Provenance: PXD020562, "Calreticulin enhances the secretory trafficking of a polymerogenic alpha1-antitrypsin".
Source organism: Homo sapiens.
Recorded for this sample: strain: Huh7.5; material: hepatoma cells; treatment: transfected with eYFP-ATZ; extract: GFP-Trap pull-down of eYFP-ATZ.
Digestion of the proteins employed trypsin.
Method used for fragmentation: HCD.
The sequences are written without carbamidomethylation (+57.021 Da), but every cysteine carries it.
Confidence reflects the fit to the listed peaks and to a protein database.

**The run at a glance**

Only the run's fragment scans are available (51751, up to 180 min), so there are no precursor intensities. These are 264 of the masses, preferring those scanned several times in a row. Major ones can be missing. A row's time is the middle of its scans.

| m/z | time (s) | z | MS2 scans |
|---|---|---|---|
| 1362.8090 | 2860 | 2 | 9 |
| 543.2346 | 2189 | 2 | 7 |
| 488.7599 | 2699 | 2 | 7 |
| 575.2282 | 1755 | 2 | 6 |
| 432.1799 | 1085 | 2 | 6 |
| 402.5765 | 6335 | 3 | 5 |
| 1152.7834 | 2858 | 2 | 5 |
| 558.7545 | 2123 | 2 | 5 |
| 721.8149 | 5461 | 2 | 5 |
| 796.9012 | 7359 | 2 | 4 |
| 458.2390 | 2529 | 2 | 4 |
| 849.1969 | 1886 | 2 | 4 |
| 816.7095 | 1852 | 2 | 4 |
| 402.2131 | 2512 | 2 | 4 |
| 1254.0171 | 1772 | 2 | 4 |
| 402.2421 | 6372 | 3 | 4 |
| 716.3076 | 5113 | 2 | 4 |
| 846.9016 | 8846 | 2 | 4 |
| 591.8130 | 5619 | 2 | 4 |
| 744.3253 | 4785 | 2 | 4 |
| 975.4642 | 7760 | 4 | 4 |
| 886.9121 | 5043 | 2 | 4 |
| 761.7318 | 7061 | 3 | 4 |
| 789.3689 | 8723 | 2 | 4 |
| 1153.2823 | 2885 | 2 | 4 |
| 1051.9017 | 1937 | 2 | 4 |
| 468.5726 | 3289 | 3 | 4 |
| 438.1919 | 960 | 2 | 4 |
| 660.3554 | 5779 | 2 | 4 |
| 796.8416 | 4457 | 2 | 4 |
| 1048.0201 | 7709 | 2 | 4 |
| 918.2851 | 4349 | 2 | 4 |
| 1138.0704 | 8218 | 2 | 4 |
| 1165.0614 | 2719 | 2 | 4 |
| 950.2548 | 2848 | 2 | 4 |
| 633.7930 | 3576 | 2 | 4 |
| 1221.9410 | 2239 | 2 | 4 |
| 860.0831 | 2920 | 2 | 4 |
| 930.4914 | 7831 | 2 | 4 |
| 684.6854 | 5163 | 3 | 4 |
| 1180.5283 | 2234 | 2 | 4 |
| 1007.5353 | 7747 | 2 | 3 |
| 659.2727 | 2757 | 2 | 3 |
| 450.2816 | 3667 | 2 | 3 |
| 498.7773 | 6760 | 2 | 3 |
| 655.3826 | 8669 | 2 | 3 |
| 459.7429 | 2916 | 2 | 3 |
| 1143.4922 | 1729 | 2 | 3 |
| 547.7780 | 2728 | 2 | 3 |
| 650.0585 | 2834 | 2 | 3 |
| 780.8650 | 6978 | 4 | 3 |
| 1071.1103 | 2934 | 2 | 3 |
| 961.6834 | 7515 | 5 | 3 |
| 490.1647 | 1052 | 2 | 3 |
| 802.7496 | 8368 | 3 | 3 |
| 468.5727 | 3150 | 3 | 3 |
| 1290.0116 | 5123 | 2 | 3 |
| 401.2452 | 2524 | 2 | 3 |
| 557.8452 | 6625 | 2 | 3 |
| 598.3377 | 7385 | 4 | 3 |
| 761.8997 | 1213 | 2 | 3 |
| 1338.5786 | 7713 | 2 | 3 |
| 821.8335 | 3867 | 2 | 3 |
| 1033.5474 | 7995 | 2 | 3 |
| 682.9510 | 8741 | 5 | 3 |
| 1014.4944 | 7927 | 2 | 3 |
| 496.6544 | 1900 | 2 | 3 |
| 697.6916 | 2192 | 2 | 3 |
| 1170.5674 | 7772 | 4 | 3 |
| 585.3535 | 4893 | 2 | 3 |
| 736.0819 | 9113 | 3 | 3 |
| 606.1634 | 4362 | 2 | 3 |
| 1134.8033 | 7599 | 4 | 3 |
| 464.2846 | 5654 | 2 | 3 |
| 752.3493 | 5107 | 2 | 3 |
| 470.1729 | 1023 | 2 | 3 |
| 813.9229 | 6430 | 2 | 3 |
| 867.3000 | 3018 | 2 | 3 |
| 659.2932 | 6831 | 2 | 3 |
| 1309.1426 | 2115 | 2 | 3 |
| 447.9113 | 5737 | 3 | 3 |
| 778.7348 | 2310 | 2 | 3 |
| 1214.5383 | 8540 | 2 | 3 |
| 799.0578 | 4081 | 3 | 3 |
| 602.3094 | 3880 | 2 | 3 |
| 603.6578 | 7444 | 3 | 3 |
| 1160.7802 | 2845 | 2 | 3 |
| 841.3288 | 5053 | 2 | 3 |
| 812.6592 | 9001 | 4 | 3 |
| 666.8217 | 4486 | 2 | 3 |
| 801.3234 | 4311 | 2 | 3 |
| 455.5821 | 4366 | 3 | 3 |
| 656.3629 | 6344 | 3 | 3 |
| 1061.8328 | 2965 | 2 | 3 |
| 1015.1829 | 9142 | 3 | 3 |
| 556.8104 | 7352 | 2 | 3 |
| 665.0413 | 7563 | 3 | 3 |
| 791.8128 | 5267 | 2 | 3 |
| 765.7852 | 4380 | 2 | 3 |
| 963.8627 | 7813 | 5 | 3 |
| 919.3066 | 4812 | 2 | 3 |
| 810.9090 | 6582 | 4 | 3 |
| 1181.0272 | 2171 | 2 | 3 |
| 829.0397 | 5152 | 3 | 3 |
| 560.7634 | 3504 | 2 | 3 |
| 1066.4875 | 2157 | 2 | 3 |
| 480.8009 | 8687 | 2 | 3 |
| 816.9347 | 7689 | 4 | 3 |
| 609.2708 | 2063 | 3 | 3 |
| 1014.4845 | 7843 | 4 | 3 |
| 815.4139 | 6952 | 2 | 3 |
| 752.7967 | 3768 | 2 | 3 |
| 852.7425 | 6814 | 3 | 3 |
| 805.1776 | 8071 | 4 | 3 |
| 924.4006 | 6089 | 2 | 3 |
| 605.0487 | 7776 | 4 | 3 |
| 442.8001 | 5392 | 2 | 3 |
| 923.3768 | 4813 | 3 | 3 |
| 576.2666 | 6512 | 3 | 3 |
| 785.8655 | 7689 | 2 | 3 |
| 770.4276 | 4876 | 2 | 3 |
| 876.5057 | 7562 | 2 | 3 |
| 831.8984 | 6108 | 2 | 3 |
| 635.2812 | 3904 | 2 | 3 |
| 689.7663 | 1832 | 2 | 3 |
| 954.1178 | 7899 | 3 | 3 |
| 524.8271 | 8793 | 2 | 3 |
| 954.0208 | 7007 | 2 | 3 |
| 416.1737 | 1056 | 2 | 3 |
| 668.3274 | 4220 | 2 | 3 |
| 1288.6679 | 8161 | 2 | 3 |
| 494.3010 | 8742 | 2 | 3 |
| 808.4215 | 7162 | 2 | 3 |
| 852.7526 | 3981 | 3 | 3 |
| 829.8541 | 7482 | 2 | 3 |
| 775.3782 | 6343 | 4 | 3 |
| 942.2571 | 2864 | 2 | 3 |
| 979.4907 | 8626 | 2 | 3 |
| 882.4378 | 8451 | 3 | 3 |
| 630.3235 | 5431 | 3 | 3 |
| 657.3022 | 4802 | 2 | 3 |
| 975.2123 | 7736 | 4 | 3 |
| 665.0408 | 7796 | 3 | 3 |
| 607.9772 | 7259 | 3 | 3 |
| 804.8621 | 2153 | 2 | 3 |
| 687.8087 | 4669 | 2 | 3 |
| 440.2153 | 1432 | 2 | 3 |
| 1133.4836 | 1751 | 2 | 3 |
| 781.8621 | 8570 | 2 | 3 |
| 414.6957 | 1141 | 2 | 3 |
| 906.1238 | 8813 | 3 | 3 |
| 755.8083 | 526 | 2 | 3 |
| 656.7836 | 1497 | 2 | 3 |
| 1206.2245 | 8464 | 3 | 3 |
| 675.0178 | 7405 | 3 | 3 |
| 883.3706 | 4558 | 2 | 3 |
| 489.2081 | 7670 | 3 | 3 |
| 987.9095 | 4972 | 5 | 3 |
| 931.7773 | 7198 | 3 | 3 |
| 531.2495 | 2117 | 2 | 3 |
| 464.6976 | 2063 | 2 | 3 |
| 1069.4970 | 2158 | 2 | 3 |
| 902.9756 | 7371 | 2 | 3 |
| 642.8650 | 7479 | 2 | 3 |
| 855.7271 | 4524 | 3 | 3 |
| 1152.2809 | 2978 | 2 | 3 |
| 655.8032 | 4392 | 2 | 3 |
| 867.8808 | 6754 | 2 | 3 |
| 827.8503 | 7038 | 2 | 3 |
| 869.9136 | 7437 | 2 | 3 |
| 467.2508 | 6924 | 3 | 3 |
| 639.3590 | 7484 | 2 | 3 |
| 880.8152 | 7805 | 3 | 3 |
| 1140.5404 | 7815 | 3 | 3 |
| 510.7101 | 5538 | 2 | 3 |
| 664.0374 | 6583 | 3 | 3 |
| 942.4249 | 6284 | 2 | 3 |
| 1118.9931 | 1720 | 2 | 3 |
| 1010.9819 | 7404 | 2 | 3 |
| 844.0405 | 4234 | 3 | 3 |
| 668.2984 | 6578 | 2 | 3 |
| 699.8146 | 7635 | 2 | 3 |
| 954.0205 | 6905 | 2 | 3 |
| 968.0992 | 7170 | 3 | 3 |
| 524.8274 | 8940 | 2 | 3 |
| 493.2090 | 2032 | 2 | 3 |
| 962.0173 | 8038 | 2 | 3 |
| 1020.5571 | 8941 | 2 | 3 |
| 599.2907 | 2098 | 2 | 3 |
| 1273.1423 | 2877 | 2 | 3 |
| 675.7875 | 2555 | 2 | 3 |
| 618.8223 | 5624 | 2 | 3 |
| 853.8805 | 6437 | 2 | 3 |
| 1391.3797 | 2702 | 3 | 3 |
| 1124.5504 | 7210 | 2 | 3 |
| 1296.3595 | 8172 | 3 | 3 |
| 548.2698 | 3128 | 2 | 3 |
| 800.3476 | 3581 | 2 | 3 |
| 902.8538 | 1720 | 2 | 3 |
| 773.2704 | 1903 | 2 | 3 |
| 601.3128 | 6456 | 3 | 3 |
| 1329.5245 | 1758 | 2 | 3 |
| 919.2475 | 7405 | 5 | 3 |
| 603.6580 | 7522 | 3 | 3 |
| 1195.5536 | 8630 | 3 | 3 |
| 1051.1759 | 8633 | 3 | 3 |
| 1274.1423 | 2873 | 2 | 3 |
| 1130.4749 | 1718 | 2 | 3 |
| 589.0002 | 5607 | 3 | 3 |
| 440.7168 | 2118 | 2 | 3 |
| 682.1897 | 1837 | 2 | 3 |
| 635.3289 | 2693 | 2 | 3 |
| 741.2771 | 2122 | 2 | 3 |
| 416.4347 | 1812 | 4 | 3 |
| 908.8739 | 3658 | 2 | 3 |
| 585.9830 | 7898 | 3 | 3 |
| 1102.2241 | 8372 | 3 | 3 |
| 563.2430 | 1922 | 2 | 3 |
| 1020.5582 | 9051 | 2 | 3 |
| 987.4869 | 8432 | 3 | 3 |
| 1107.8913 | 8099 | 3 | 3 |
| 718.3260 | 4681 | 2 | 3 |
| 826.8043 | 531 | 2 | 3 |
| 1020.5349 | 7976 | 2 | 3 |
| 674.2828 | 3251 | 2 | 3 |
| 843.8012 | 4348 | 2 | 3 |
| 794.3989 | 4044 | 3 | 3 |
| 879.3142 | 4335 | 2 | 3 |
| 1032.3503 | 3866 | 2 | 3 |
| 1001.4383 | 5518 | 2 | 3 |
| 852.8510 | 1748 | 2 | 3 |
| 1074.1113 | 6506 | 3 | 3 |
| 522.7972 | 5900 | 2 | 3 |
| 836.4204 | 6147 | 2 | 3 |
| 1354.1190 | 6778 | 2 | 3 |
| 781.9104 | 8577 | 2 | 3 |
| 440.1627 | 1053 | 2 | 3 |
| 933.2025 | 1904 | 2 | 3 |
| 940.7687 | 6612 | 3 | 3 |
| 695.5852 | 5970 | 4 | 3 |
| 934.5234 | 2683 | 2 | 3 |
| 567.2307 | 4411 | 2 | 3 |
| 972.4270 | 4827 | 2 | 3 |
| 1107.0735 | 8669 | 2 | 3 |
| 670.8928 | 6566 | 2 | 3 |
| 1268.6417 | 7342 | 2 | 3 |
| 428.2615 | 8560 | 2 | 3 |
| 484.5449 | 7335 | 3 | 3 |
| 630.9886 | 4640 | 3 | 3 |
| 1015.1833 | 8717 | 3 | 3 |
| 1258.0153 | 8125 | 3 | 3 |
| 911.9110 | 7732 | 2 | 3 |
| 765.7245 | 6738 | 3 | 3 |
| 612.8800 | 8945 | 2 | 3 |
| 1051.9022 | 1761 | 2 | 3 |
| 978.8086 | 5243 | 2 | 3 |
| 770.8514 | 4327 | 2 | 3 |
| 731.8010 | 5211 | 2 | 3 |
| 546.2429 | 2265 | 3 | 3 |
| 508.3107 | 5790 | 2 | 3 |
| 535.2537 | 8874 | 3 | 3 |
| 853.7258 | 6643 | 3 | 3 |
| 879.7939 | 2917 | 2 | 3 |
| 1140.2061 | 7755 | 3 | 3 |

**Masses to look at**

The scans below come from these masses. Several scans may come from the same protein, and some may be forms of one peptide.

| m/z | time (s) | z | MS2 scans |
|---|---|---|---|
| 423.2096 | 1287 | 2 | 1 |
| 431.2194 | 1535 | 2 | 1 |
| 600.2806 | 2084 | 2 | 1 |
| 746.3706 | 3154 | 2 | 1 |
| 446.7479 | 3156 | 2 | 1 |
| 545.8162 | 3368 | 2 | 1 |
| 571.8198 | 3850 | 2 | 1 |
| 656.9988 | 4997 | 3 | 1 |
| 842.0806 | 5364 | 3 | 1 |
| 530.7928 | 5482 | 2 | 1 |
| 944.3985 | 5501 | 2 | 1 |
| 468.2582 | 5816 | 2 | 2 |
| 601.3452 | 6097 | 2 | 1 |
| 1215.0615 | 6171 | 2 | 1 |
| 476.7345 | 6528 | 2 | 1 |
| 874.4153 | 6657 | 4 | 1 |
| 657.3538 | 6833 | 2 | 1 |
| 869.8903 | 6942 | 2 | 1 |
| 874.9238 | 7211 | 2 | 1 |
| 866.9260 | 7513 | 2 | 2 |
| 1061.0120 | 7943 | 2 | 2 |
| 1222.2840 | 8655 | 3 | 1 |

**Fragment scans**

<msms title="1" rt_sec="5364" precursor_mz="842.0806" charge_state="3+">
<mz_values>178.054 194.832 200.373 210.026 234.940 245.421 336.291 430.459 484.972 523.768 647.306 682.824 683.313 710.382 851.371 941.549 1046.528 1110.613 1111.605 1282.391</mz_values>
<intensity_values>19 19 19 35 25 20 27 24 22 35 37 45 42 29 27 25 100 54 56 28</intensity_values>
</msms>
Assignment: no reliable match

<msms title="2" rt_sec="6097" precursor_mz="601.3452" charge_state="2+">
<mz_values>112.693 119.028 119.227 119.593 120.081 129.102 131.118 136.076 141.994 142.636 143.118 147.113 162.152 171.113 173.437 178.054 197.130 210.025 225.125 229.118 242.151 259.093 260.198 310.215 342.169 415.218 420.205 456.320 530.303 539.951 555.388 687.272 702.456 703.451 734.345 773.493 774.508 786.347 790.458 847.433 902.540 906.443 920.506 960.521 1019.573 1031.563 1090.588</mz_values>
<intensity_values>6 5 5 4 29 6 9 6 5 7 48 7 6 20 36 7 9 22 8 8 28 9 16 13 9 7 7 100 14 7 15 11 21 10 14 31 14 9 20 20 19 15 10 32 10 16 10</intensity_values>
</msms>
Assignment: AVEEAFVPVIK
Conf.: confident, 99%
Interpreted peaks:
mz,ion
147.113,y1
260.198,y2
456.320,y4
555.388,y5
702.456,y6
773.493,y7
902.540,y8
171.113,b2
129.102,y1-18
143.118,a2
197.130,internal VP
229.118,internal VE
259.093,internal EE
310.215,internal PVI
120.081,immonium F

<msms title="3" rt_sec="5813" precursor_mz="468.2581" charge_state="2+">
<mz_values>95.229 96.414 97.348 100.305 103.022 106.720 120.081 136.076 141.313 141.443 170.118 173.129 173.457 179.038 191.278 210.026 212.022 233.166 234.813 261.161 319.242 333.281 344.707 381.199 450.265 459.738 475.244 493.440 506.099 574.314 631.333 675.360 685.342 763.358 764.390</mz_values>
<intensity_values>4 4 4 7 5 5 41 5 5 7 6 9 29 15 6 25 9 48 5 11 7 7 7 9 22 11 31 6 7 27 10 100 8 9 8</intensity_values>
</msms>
Assignment: FITVGWGR
Conf.: fairly confident, 90%
Interpreted peaks:
mz,ion
475.244,y4
574.314,y5
675.360,y6
261.161,b2
233.166,a2
459.738,precursor-17^2
120.081,immonium F

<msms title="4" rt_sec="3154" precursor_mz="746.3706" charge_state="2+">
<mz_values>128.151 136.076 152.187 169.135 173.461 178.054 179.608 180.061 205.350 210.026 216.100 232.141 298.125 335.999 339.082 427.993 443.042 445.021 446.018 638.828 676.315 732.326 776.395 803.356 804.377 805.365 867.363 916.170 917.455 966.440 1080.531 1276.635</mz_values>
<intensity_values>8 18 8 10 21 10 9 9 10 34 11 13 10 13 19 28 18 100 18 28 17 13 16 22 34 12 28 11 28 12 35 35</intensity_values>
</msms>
Assignment: SQPVYIQYSNHR
Conf.: fairly confident, 90%
Interpreted peaks:
mz,ion
676.315,y5
804.377,y6
917.455,y7
1080.531,y8
1276.635,y10
638.828,y10^2
216.100,b2
136.076,immonium Y

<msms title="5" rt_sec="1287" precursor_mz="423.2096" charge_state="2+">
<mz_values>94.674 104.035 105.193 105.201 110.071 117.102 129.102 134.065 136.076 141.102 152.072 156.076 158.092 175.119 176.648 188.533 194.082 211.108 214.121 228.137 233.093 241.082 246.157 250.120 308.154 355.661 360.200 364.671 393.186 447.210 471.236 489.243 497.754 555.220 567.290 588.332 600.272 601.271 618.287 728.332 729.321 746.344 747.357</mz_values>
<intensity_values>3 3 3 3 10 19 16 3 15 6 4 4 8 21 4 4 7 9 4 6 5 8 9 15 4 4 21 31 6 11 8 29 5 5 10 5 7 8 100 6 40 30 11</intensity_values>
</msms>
Assignment: VQEENAR
Conf.: confident, 99%
Interpreted peaks:
mz,ion
175.119,y1
246.157,y2
360.200,y3
489.243,y4
618.287,y5
746.344,y6
228.137,b2
600.272,b5
158.092,y1-17
471.236,y4-18
728.332,y6-18
729.321,y6-17
364.671,y6-18^2
211.108,b2-17

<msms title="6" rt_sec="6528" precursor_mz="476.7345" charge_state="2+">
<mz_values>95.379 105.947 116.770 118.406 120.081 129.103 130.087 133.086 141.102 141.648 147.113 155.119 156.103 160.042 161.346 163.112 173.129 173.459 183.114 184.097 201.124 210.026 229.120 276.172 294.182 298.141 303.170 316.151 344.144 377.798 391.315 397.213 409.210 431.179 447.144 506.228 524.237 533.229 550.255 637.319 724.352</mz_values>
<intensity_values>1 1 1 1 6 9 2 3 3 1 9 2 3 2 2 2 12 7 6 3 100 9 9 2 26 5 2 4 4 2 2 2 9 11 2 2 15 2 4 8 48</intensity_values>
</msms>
Assignment: DLSLDDFK
Conf.: confident, 99%
Interpreted peaks:
mz,ion
147.113,y1
294.182,y2
409.210,y3
524.237,y4
637.319,y5
724.352,y6
229.120,b2
316.151,b3
129.103,y1-18
130.087,y1-17
276.172,y2-18
506.228,y4-18
298.141,b3-18
201.124,a2
344.144,internal LDD
431.179,internal SLDD
120.081,immonium F

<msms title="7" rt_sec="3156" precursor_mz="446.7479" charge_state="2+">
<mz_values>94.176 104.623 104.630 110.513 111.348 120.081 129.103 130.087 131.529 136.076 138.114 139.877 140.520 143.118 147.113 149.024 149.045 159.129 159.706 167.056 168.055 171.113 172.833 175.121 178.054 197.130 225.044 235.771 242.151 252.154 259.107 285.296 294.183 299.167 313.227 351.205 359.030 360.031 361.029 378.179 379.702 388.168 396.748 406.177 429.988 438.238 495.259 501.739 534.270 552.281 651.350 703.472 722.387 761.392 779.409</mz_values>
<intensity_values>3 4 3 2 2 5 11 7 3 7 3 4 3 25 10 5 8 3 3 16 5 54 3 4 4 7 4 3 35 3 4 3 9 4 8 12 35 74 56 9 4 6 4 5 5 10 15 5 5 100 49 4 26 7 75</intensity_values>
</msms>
Assignment: LGAVGGSGFK
Conf.: confident, 99%
Interpreted peaks:
mz,ion
147.113,y1
294.183,y2
351.205,y3
438.238,y4
495.259,y5
552.281,y6
651.350,y7
722.387,y8
779.409,y9
171.113,b2
242.151,b3
129.103,y1-18
130.087,y1-17
534.270,y6-18
761.392,y9-18
143.118,a2
259.107,internal GGSG
120.081,immonium F

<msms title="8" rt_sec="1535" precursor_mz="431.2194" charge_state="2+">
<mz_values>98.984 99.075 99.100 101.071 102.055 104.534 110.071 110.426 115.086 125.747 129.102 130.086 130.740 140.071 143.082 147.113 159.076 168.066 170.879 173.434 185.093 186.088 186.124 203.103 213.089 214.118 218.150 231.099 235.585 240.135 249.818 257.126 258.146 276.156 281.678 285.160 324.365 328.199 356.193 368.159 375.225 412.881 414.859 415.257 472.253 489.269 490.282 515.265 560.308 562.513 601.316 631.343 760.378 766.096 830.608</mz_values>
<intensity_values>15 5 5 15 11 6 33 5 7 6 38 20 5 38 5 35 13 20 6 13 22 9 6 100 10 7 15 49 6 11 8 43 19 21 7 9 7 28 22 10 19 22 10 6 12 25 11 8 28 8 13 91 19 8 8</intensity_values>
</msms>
Assignment: TEAANVEK
Conf.: confident, 99%
Interpreted peaks:
mz,ion
147.113,y1
276.156,y2
375.225,y3
489.269,y4
560.308,y5
631.343,y6
760.378,y7
231.099,b2
129.102,y1-18
130.086,y1-17
258.146,y2-18
213.089,b2-18
203.103,a2
115.086,internal AA-28
143.082,internal AA
186.088,internal AN
186.124,internal NV-28
214.118,internal NV
257.126,internal AAN
356.193,internal AANV
102.055,immonium E

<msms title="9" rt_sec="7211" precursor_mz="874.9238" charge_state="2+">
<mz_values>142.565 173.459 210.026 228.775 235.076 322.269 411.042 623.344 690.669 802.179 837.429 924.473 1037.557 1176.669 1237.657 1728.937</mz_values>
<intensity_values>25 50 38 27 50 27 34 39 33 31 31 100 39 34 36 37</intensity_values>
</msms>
Assignment: M[+15.9949]SNYSLLSVDYVVDK
Conf.: fairly confident, 90%
Interpreted peaks:
mz,ion
623.344,y5
924.473,y8
1037.557,y9
235.076,b2

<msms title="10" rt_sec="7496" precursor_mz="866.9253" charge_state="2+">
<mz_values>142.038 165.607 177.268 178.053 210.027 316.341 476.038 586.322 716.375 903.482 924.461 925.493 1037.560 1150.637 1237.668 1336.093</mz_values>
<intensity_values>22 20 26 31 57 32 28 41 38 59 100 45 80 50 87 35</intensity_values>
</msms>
Assignment: MSNYSLLSVDYVVDK
Conf.: fairly confident, 90%
Interpreted peaks:
mz,ion
924.461,y8
1037.560,y9
1150.637,y10
1237.668,y11

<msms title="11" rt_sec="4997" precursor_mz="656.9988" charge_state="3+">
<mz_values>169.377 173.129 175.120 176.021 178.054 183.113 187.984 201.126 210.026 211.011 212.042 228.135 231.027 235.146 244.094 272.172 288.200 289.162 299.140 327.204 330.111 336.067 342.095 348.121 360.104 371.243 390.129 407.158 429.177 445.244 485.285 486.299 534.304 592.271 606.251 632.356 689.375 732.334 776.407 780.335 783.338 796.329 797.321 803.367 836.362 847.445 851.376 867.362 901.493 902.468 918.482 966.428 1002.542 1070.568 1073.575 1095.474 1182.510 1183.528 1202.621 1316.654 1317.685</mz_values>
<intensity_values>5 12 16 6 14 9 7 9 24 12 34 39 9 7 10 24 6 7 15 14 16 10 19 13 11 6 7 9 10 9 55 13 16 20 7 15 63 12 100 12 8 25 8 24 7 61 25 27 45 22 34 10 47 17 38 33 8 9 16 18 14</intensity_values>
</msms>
Assignment: INVYYNEATGNK[+68.0262]YVPR
Conf.: fairly confident, 90%
Interpreted peaks:
mz,ion
175.120,y1
272.172,y2
371.243,y3
534.304,y4
901.493,y7
1002.542,y8
1073.575,y9
1202.621,y10
1316.654,y11
228.135,b2
327.204,b3
407.158,internal YNE

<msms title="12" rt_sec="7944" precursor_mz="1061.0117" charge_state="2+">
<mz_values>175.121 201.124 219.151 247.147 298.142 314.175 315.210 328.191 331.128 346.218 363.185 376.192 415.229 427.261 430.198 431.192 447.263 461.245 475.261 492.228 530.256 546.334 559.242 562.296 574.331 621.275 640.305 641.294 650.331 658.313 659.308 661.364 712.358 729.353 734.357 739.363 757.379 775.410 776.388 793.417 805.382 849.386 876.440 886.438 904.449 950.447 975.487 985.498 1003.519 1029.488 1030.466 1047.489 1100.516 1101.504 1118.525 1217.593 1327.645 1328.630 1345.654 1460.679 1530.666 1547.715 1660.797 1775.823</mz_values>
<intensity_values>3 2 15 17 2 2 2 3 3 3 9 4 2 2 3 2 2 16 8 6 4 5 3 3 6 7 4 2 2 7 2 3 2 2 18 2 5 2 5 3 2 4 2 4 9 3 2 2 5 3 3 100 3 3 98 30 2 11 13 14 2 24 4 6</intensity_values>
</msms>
Assignment: FVVDLSDQVAPTDIEEGMR
Conf.: confident, 99%
Interpreted peaks:
mz,ion
175.121,y1
363.185,y3
492.228,y4
621.275,y5
734.357,y6
849.386,y7
1047.489,y9
1118.525,y10
1217.593,y11
1345.654,y12
1460.679,y13
1547.715,y14
1660.797,y15
1775.823,y16
247.147,b2
346.218,b3
461.245,b4
574.331,b5
661.364,b6
776.388,b7
904.449,b8
1003.519,b9
1030.466,y9-17
1100.516,y10-18
1101.504,y10-17
1327.645,y12-18
1328.630,y12-17
886.438,b8-18
219.151,a2
546.334,a5
201.124,internal LS
314.175,internal VVD
328.191,internal VDL
331.128,internal SDQ
427.261,internal VVDL
430.198,internal SDQV

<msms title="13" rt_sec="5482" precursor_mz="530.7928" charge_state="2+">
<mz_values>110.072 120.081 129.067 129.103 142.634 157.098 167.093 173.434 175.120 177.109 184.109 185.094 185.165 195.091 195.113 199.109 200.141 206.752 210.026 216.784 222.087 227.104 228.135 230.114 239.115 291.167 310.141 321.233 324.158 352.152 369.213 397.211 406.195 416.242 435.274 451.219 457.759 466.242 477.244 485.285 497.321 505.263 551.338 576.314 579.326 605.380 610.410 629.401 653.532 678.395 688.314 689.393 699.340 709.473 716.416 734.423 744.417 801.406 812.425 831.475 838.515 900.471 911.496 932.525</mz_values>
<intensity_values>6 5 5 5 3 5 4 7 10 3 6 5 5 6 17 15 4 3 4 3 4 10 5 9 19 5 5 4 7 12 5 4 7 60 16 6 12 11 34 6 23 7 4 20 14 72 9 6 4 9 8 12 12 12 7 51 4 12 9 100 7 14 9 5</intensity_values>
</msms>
Assignment: GATPEGIFLR
Conf.: confident, 99%
Interpreted peaks:
mz,ion
175.120,y1
435.274,y3
605.380,y5
734.423,y6
831.475,y7
416.242,y7^2
932.525,y8
129.067,b2
230.114,b3
716.416,y6-18
457.759,y8-18^2
199.109,internal TP
227.104,internal PE
397.211,internal PEGI
120.081,immonium F

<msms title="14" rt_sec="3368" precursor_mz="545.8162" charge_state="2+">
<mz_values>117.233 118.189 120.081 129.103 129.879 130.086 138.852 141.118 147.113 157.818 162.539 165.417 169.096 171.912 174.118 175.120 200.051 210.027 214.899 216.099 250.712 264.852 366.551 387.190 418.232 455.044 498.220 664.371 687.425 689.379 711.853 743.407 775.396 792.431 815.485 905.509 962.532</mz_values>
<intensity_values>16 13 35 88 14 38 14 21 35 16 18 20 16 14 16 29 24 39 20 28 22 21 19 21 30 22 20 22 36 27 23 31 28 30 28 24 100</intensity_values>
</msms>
Assignment: KGIQFLQEK
Conf.: confident, 99%
Interpreted peaks:
mz,ion
147.113,y1
664.371,y5
792.431,y6
905.509,y7
962.532,y8
687.425,b6
815.485,b7
129.103,y1-18
130.086,y1-17
387.190,y3-17
775.396,y6-17
169.096,b2-17
120.081,immonium F

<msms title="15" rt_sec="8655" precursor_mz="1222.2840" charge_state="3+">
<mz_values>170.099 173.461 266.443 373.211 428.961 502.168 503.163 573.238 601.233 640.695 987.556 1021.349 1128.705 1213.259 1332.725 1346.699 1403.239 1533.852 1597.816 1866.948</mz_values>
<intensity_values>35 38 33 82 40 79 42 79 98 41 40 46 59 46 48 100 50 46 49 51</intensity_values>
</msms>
Assignment: unknown

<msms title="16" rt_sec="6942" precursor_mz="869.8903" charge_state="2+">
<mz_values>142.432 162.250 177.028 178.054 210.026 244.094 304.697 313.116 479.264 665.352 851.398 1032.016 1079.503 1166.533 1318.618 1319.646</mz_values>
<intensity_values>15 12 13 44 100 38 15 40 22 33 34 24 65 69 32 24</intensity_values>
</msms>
Assignment: NESLESPMGEWGFQK
Conf.: fairly confident, 90%
Interpreted peaks:
mz,ion
479.264,y4
665.352,y5
851.398,y7
1079.503,y9
1166.533,y10
244.094,b2
313.116,b3-18

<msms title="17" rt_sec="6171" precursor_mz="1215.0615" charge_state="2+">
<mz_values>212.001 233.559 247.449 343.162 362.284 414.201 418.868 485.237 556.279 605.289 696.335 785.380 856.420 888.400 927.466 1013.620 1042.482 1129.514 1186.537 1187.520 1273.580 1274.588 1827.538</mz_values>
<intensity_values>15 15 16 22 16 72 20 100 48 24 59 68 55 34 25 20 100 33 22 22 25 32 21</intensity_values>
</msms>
Assignment: [+42.0106]-AASAAAASAAAASAASGSPGPGEGSAGGEK
Conf.: fairly confident, 90%
Interpreted peaks:
mz,ion
605.289,y7
888.400,y10
1042.482,y12
1129.514,y13
1186.537,y14
1273.580,y15
343.162,b4
414.201,b5
485.237,b6
556.279,b7
785.380,b10
856.420,b11
927.466,b12
696.335,b9-18
1274.588,y15+i

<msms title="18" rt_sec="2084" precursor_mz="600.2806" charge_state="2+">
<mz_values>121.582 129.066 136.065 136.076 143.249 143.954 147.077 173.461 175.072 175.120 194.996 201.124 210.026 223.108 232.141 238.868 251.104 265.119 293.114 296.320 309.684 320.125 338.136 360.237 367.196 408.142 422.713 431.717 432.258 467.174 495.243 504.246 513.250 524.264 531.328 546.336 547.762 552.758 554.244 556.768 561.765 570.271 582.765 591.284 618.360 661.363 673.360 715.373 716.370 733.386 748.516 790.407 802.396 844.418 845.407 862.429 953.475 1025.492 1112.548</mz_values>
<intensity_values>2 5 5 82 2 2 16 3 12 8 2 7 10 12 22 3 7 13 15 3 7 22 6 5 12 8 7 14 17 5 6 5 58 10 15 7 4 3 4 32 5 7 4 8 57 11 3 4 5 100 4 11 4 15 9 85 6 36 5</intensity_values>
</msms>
Assignment: SSYESDIVGSR
Conf.: leaning, 70%
Interpreted peaks:
mz,ion
175.120,y1
531.328,y5
733.386,y7
367.196,y7^2
862.429,y8
431.717,y8^2
1025.492,y9
513.250,y9^2
556.768,y10^2
175.072,b2
338.136,b3
467.174,b4
715.373,y7-18
844.418,y8-18
845.407,y8-17
422.713,y8-18^2
504.246,y9-18^2
547.762,y10-18^2
320.125,b3-18
147.077,a2
591.284,precursor-18^2
223.108,internal SY-28
251.104,internal SY
265.119,internal YE-28
293.114,internal YE
136.076,immonium Y

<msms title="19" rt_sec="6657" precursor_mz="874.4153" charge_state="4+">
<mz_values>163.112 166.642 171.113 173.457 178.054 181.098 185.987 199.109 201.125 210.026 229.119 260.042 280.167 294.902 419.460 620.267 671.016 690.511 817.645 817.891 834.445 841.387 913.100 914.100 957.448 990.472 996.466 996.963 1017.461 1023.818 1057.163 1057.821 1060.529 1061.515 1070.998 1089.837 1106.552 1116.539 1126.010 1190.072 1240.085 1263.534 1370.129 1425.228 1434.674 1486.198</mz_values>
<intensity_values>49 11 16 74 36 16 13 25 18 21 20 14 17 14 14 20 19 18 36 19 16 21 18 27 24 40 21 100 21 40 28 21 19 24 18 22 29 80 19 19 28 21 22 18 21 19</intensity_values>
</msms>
Assignment: IDPTVTMMQVEEKPDVTYSDVGGCKEQIEK[+68.0262]
Conf.: doubtful, 20%
Close rivals: IDPTVTMMQVEEKPDVTYSDVGGCK[+68.0262]EQIEK - doubtful, 15%
The site of the modification is ambiguous.
Interpreted peaks for the leading candidate:
mz,ion
841.387,y14^2
996.963,y17^2
913.100,y23^3
1434.674,y24^2
990.472,y25^3
1057.163,y27^3
229.119,b2
1017.461,b9
1116.539,b10
1190.072,b21^2
201.125,a2

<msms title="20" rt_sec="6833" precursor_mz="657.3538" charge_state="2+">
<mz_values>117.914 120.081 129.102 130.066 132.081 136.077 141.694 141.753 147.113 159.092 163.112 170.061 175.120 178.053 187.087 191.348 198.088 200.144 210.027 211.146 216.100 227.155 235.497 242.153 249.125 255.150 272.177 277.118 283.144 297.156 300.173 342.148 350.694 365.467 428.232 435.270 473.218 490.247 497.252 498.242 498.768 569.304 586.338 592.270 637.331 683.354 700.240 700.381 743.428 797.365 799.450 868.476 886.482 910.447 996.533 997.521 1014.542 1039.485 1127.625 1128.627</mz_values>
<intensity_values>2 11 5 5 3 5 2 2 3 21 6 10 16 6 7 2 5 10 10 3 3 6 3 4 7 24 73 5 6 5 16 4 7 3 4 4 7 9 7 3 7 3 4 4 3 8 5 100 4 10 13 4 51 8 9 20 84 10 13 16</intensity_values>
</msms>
Assignment: WIQSVPIWER
Conf.: confident, 99%
Interpreted peaks:
mz,ion
175.120,y1
490.247,y3
700.381,y5
350.694,y5^2
799.450,y6
886.482,y7
1014.542,y8
1127.625,y9
300.173,b2
428.232,b3
473.218,y3-17
683.354,y5-17
868.476,y7-18
996.533,y8-18
997.521,y8-17
498.768,y8-18^2
497.252,b4-18
498.242,b4-17
272.177,a2
198.088,internal QS-18
211.146,internal PI
216.100,internal QS
242.153,internal IQ
159.092,immonium W
1128.627,y9+i

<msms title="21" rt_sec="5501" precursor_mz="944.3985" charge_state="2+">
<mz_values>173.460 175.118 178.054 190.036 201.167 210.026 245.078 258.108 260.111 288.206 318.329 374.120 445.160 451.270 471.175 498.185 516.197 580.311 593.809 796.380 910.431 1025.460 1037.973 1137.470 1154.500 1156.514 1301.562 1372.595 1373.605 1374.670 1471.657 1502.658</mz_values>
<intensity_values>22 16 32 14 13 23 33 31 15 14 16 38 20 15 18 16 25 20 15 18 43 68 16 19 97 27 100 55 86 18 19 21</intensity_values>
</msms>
Assignment: AADEEAFEDNSEEYIR
Conf.: confident, 99%
Interpreted peaks:
mz,ion
175.118,y1
288.206,y2
451.270,y3
580.311,y4
796.380,y6
910.431,y7
1025.460,y8
1154.500,y9
1301.562,y10
1372.595,y11
258.108,b3
516.197,b5
1137.470,y9-17
498.185,b5-18
245.078,internal DE
374.120,internal DEE
445.160,internal ADEE
1373.605,y11+i

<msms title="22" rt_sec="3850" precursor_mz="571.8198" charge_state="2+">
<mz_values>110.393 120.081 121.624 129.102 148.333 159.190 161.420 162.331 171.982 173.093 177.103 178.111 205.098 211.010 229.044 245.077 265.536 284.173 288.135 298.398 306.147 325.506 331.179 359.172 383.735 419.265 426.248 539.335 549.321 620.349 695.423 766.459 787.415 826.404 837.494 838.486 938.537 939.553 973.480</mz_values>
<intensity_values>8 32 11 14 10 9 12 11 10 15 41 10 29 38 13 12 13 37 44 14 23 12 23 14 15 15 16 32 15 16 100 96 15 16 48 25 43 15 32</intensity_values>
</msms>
Assignment: GFTAAGVLAAHK
Conf.: confident, 99%
Interpreted peaks:
mz,ion
284.173,y2
426.248,y4
539.335,y5
695.423,y7
766.459,y8
383.735,y8^2
837.494,y9
938.537,y10
205.098,b2
306.147,b3
129.102,y1-18
288.135,b3-18
359.172,b4-18
177.103,a2
173.093,internal TA
120.081,immonium F

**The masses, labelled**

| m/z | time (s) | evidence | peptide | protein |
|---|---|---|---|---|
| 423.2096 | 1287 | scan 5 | VQEENAR | MIA3 |
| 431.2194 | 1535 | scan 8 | TEAANVEK | UPF1 |
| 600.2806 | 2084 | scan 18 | SSYESDIVGSR (uncertain) | - |
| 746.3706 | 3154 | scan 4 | SQPVYIQYSNHR | PTBP3 |
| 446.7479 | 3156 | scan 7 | LGAVGGSGFK | ELP1 |
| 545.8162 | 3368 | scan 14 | KGIQFLQEK | GBF1 |
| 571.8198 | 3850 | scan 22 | GFTAAGVLAAHK | PYCR1 |
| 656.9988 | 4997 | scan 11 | INVYYNEATGNK[+68.0262]YVPR | TUBB2B |
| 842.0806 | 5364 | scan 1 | unknown | - |
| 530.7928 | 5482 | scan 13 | GATPEGIFLR | GBF1 |
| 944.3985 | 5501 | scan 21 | AADEEAFEDNSEEYIR | CSE1L |
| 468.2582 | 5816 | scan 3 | FITVGWGR | ELP1 |
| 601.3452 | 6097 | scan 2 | AVEEAFVPVIK | PAPOLA (or a close relative) |
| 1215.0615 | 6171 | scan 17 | [+42.0106]-AASAAAASAAAASAASGSPGPGEGSAGGEK | TRIM28 |
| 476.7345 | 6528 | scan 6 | DLSLDDFK | PRDX3 |
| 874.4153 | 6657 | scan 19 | IDPTVTMMQVEEKPDVTYSDVGGCKEQIEK[+68.0262] (only a guess) | PSMC2, if the peptide is right |
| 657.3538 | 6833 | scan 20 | WIQSVPIWER | SULT2A1 |
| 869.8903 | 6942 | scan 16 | NESLESPMGEWGFQK | STBD1 |
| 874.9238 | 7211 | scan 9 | M[+15.9949]SNYSLLSVDYVVDK | SULT2A1 |
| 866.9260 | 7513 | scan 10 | MSNYSLLSVDYVVDK | SULT2A1 |
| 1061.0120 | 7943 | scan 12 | FVVDLSDQVAPTDIEEGMR | PSMC2 |
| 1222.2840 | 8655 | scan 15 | unknown | - |

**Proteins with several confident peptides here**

- Scans 3 and 7: 2 peptides of Elongator complex protein 1 (ELP1, O95163). These scans cover residues 158-165 and 465-474 of its 1332 residues.
- Scans 9, 10 and 20: 2 peptides of Sulfotransferase 2A1 (SULT2A1, Q06520). These scans cover residues 65-74 and 228-242 of its 285 residues.
- Scans 13 and 14: 2 peptides of Golgi-specific brefeldin A-resistance guanine nucleotide exchange factor 1 (GBF1, Q92538). These scans cover residues 717-725 and 908-917 of its 1860 residues.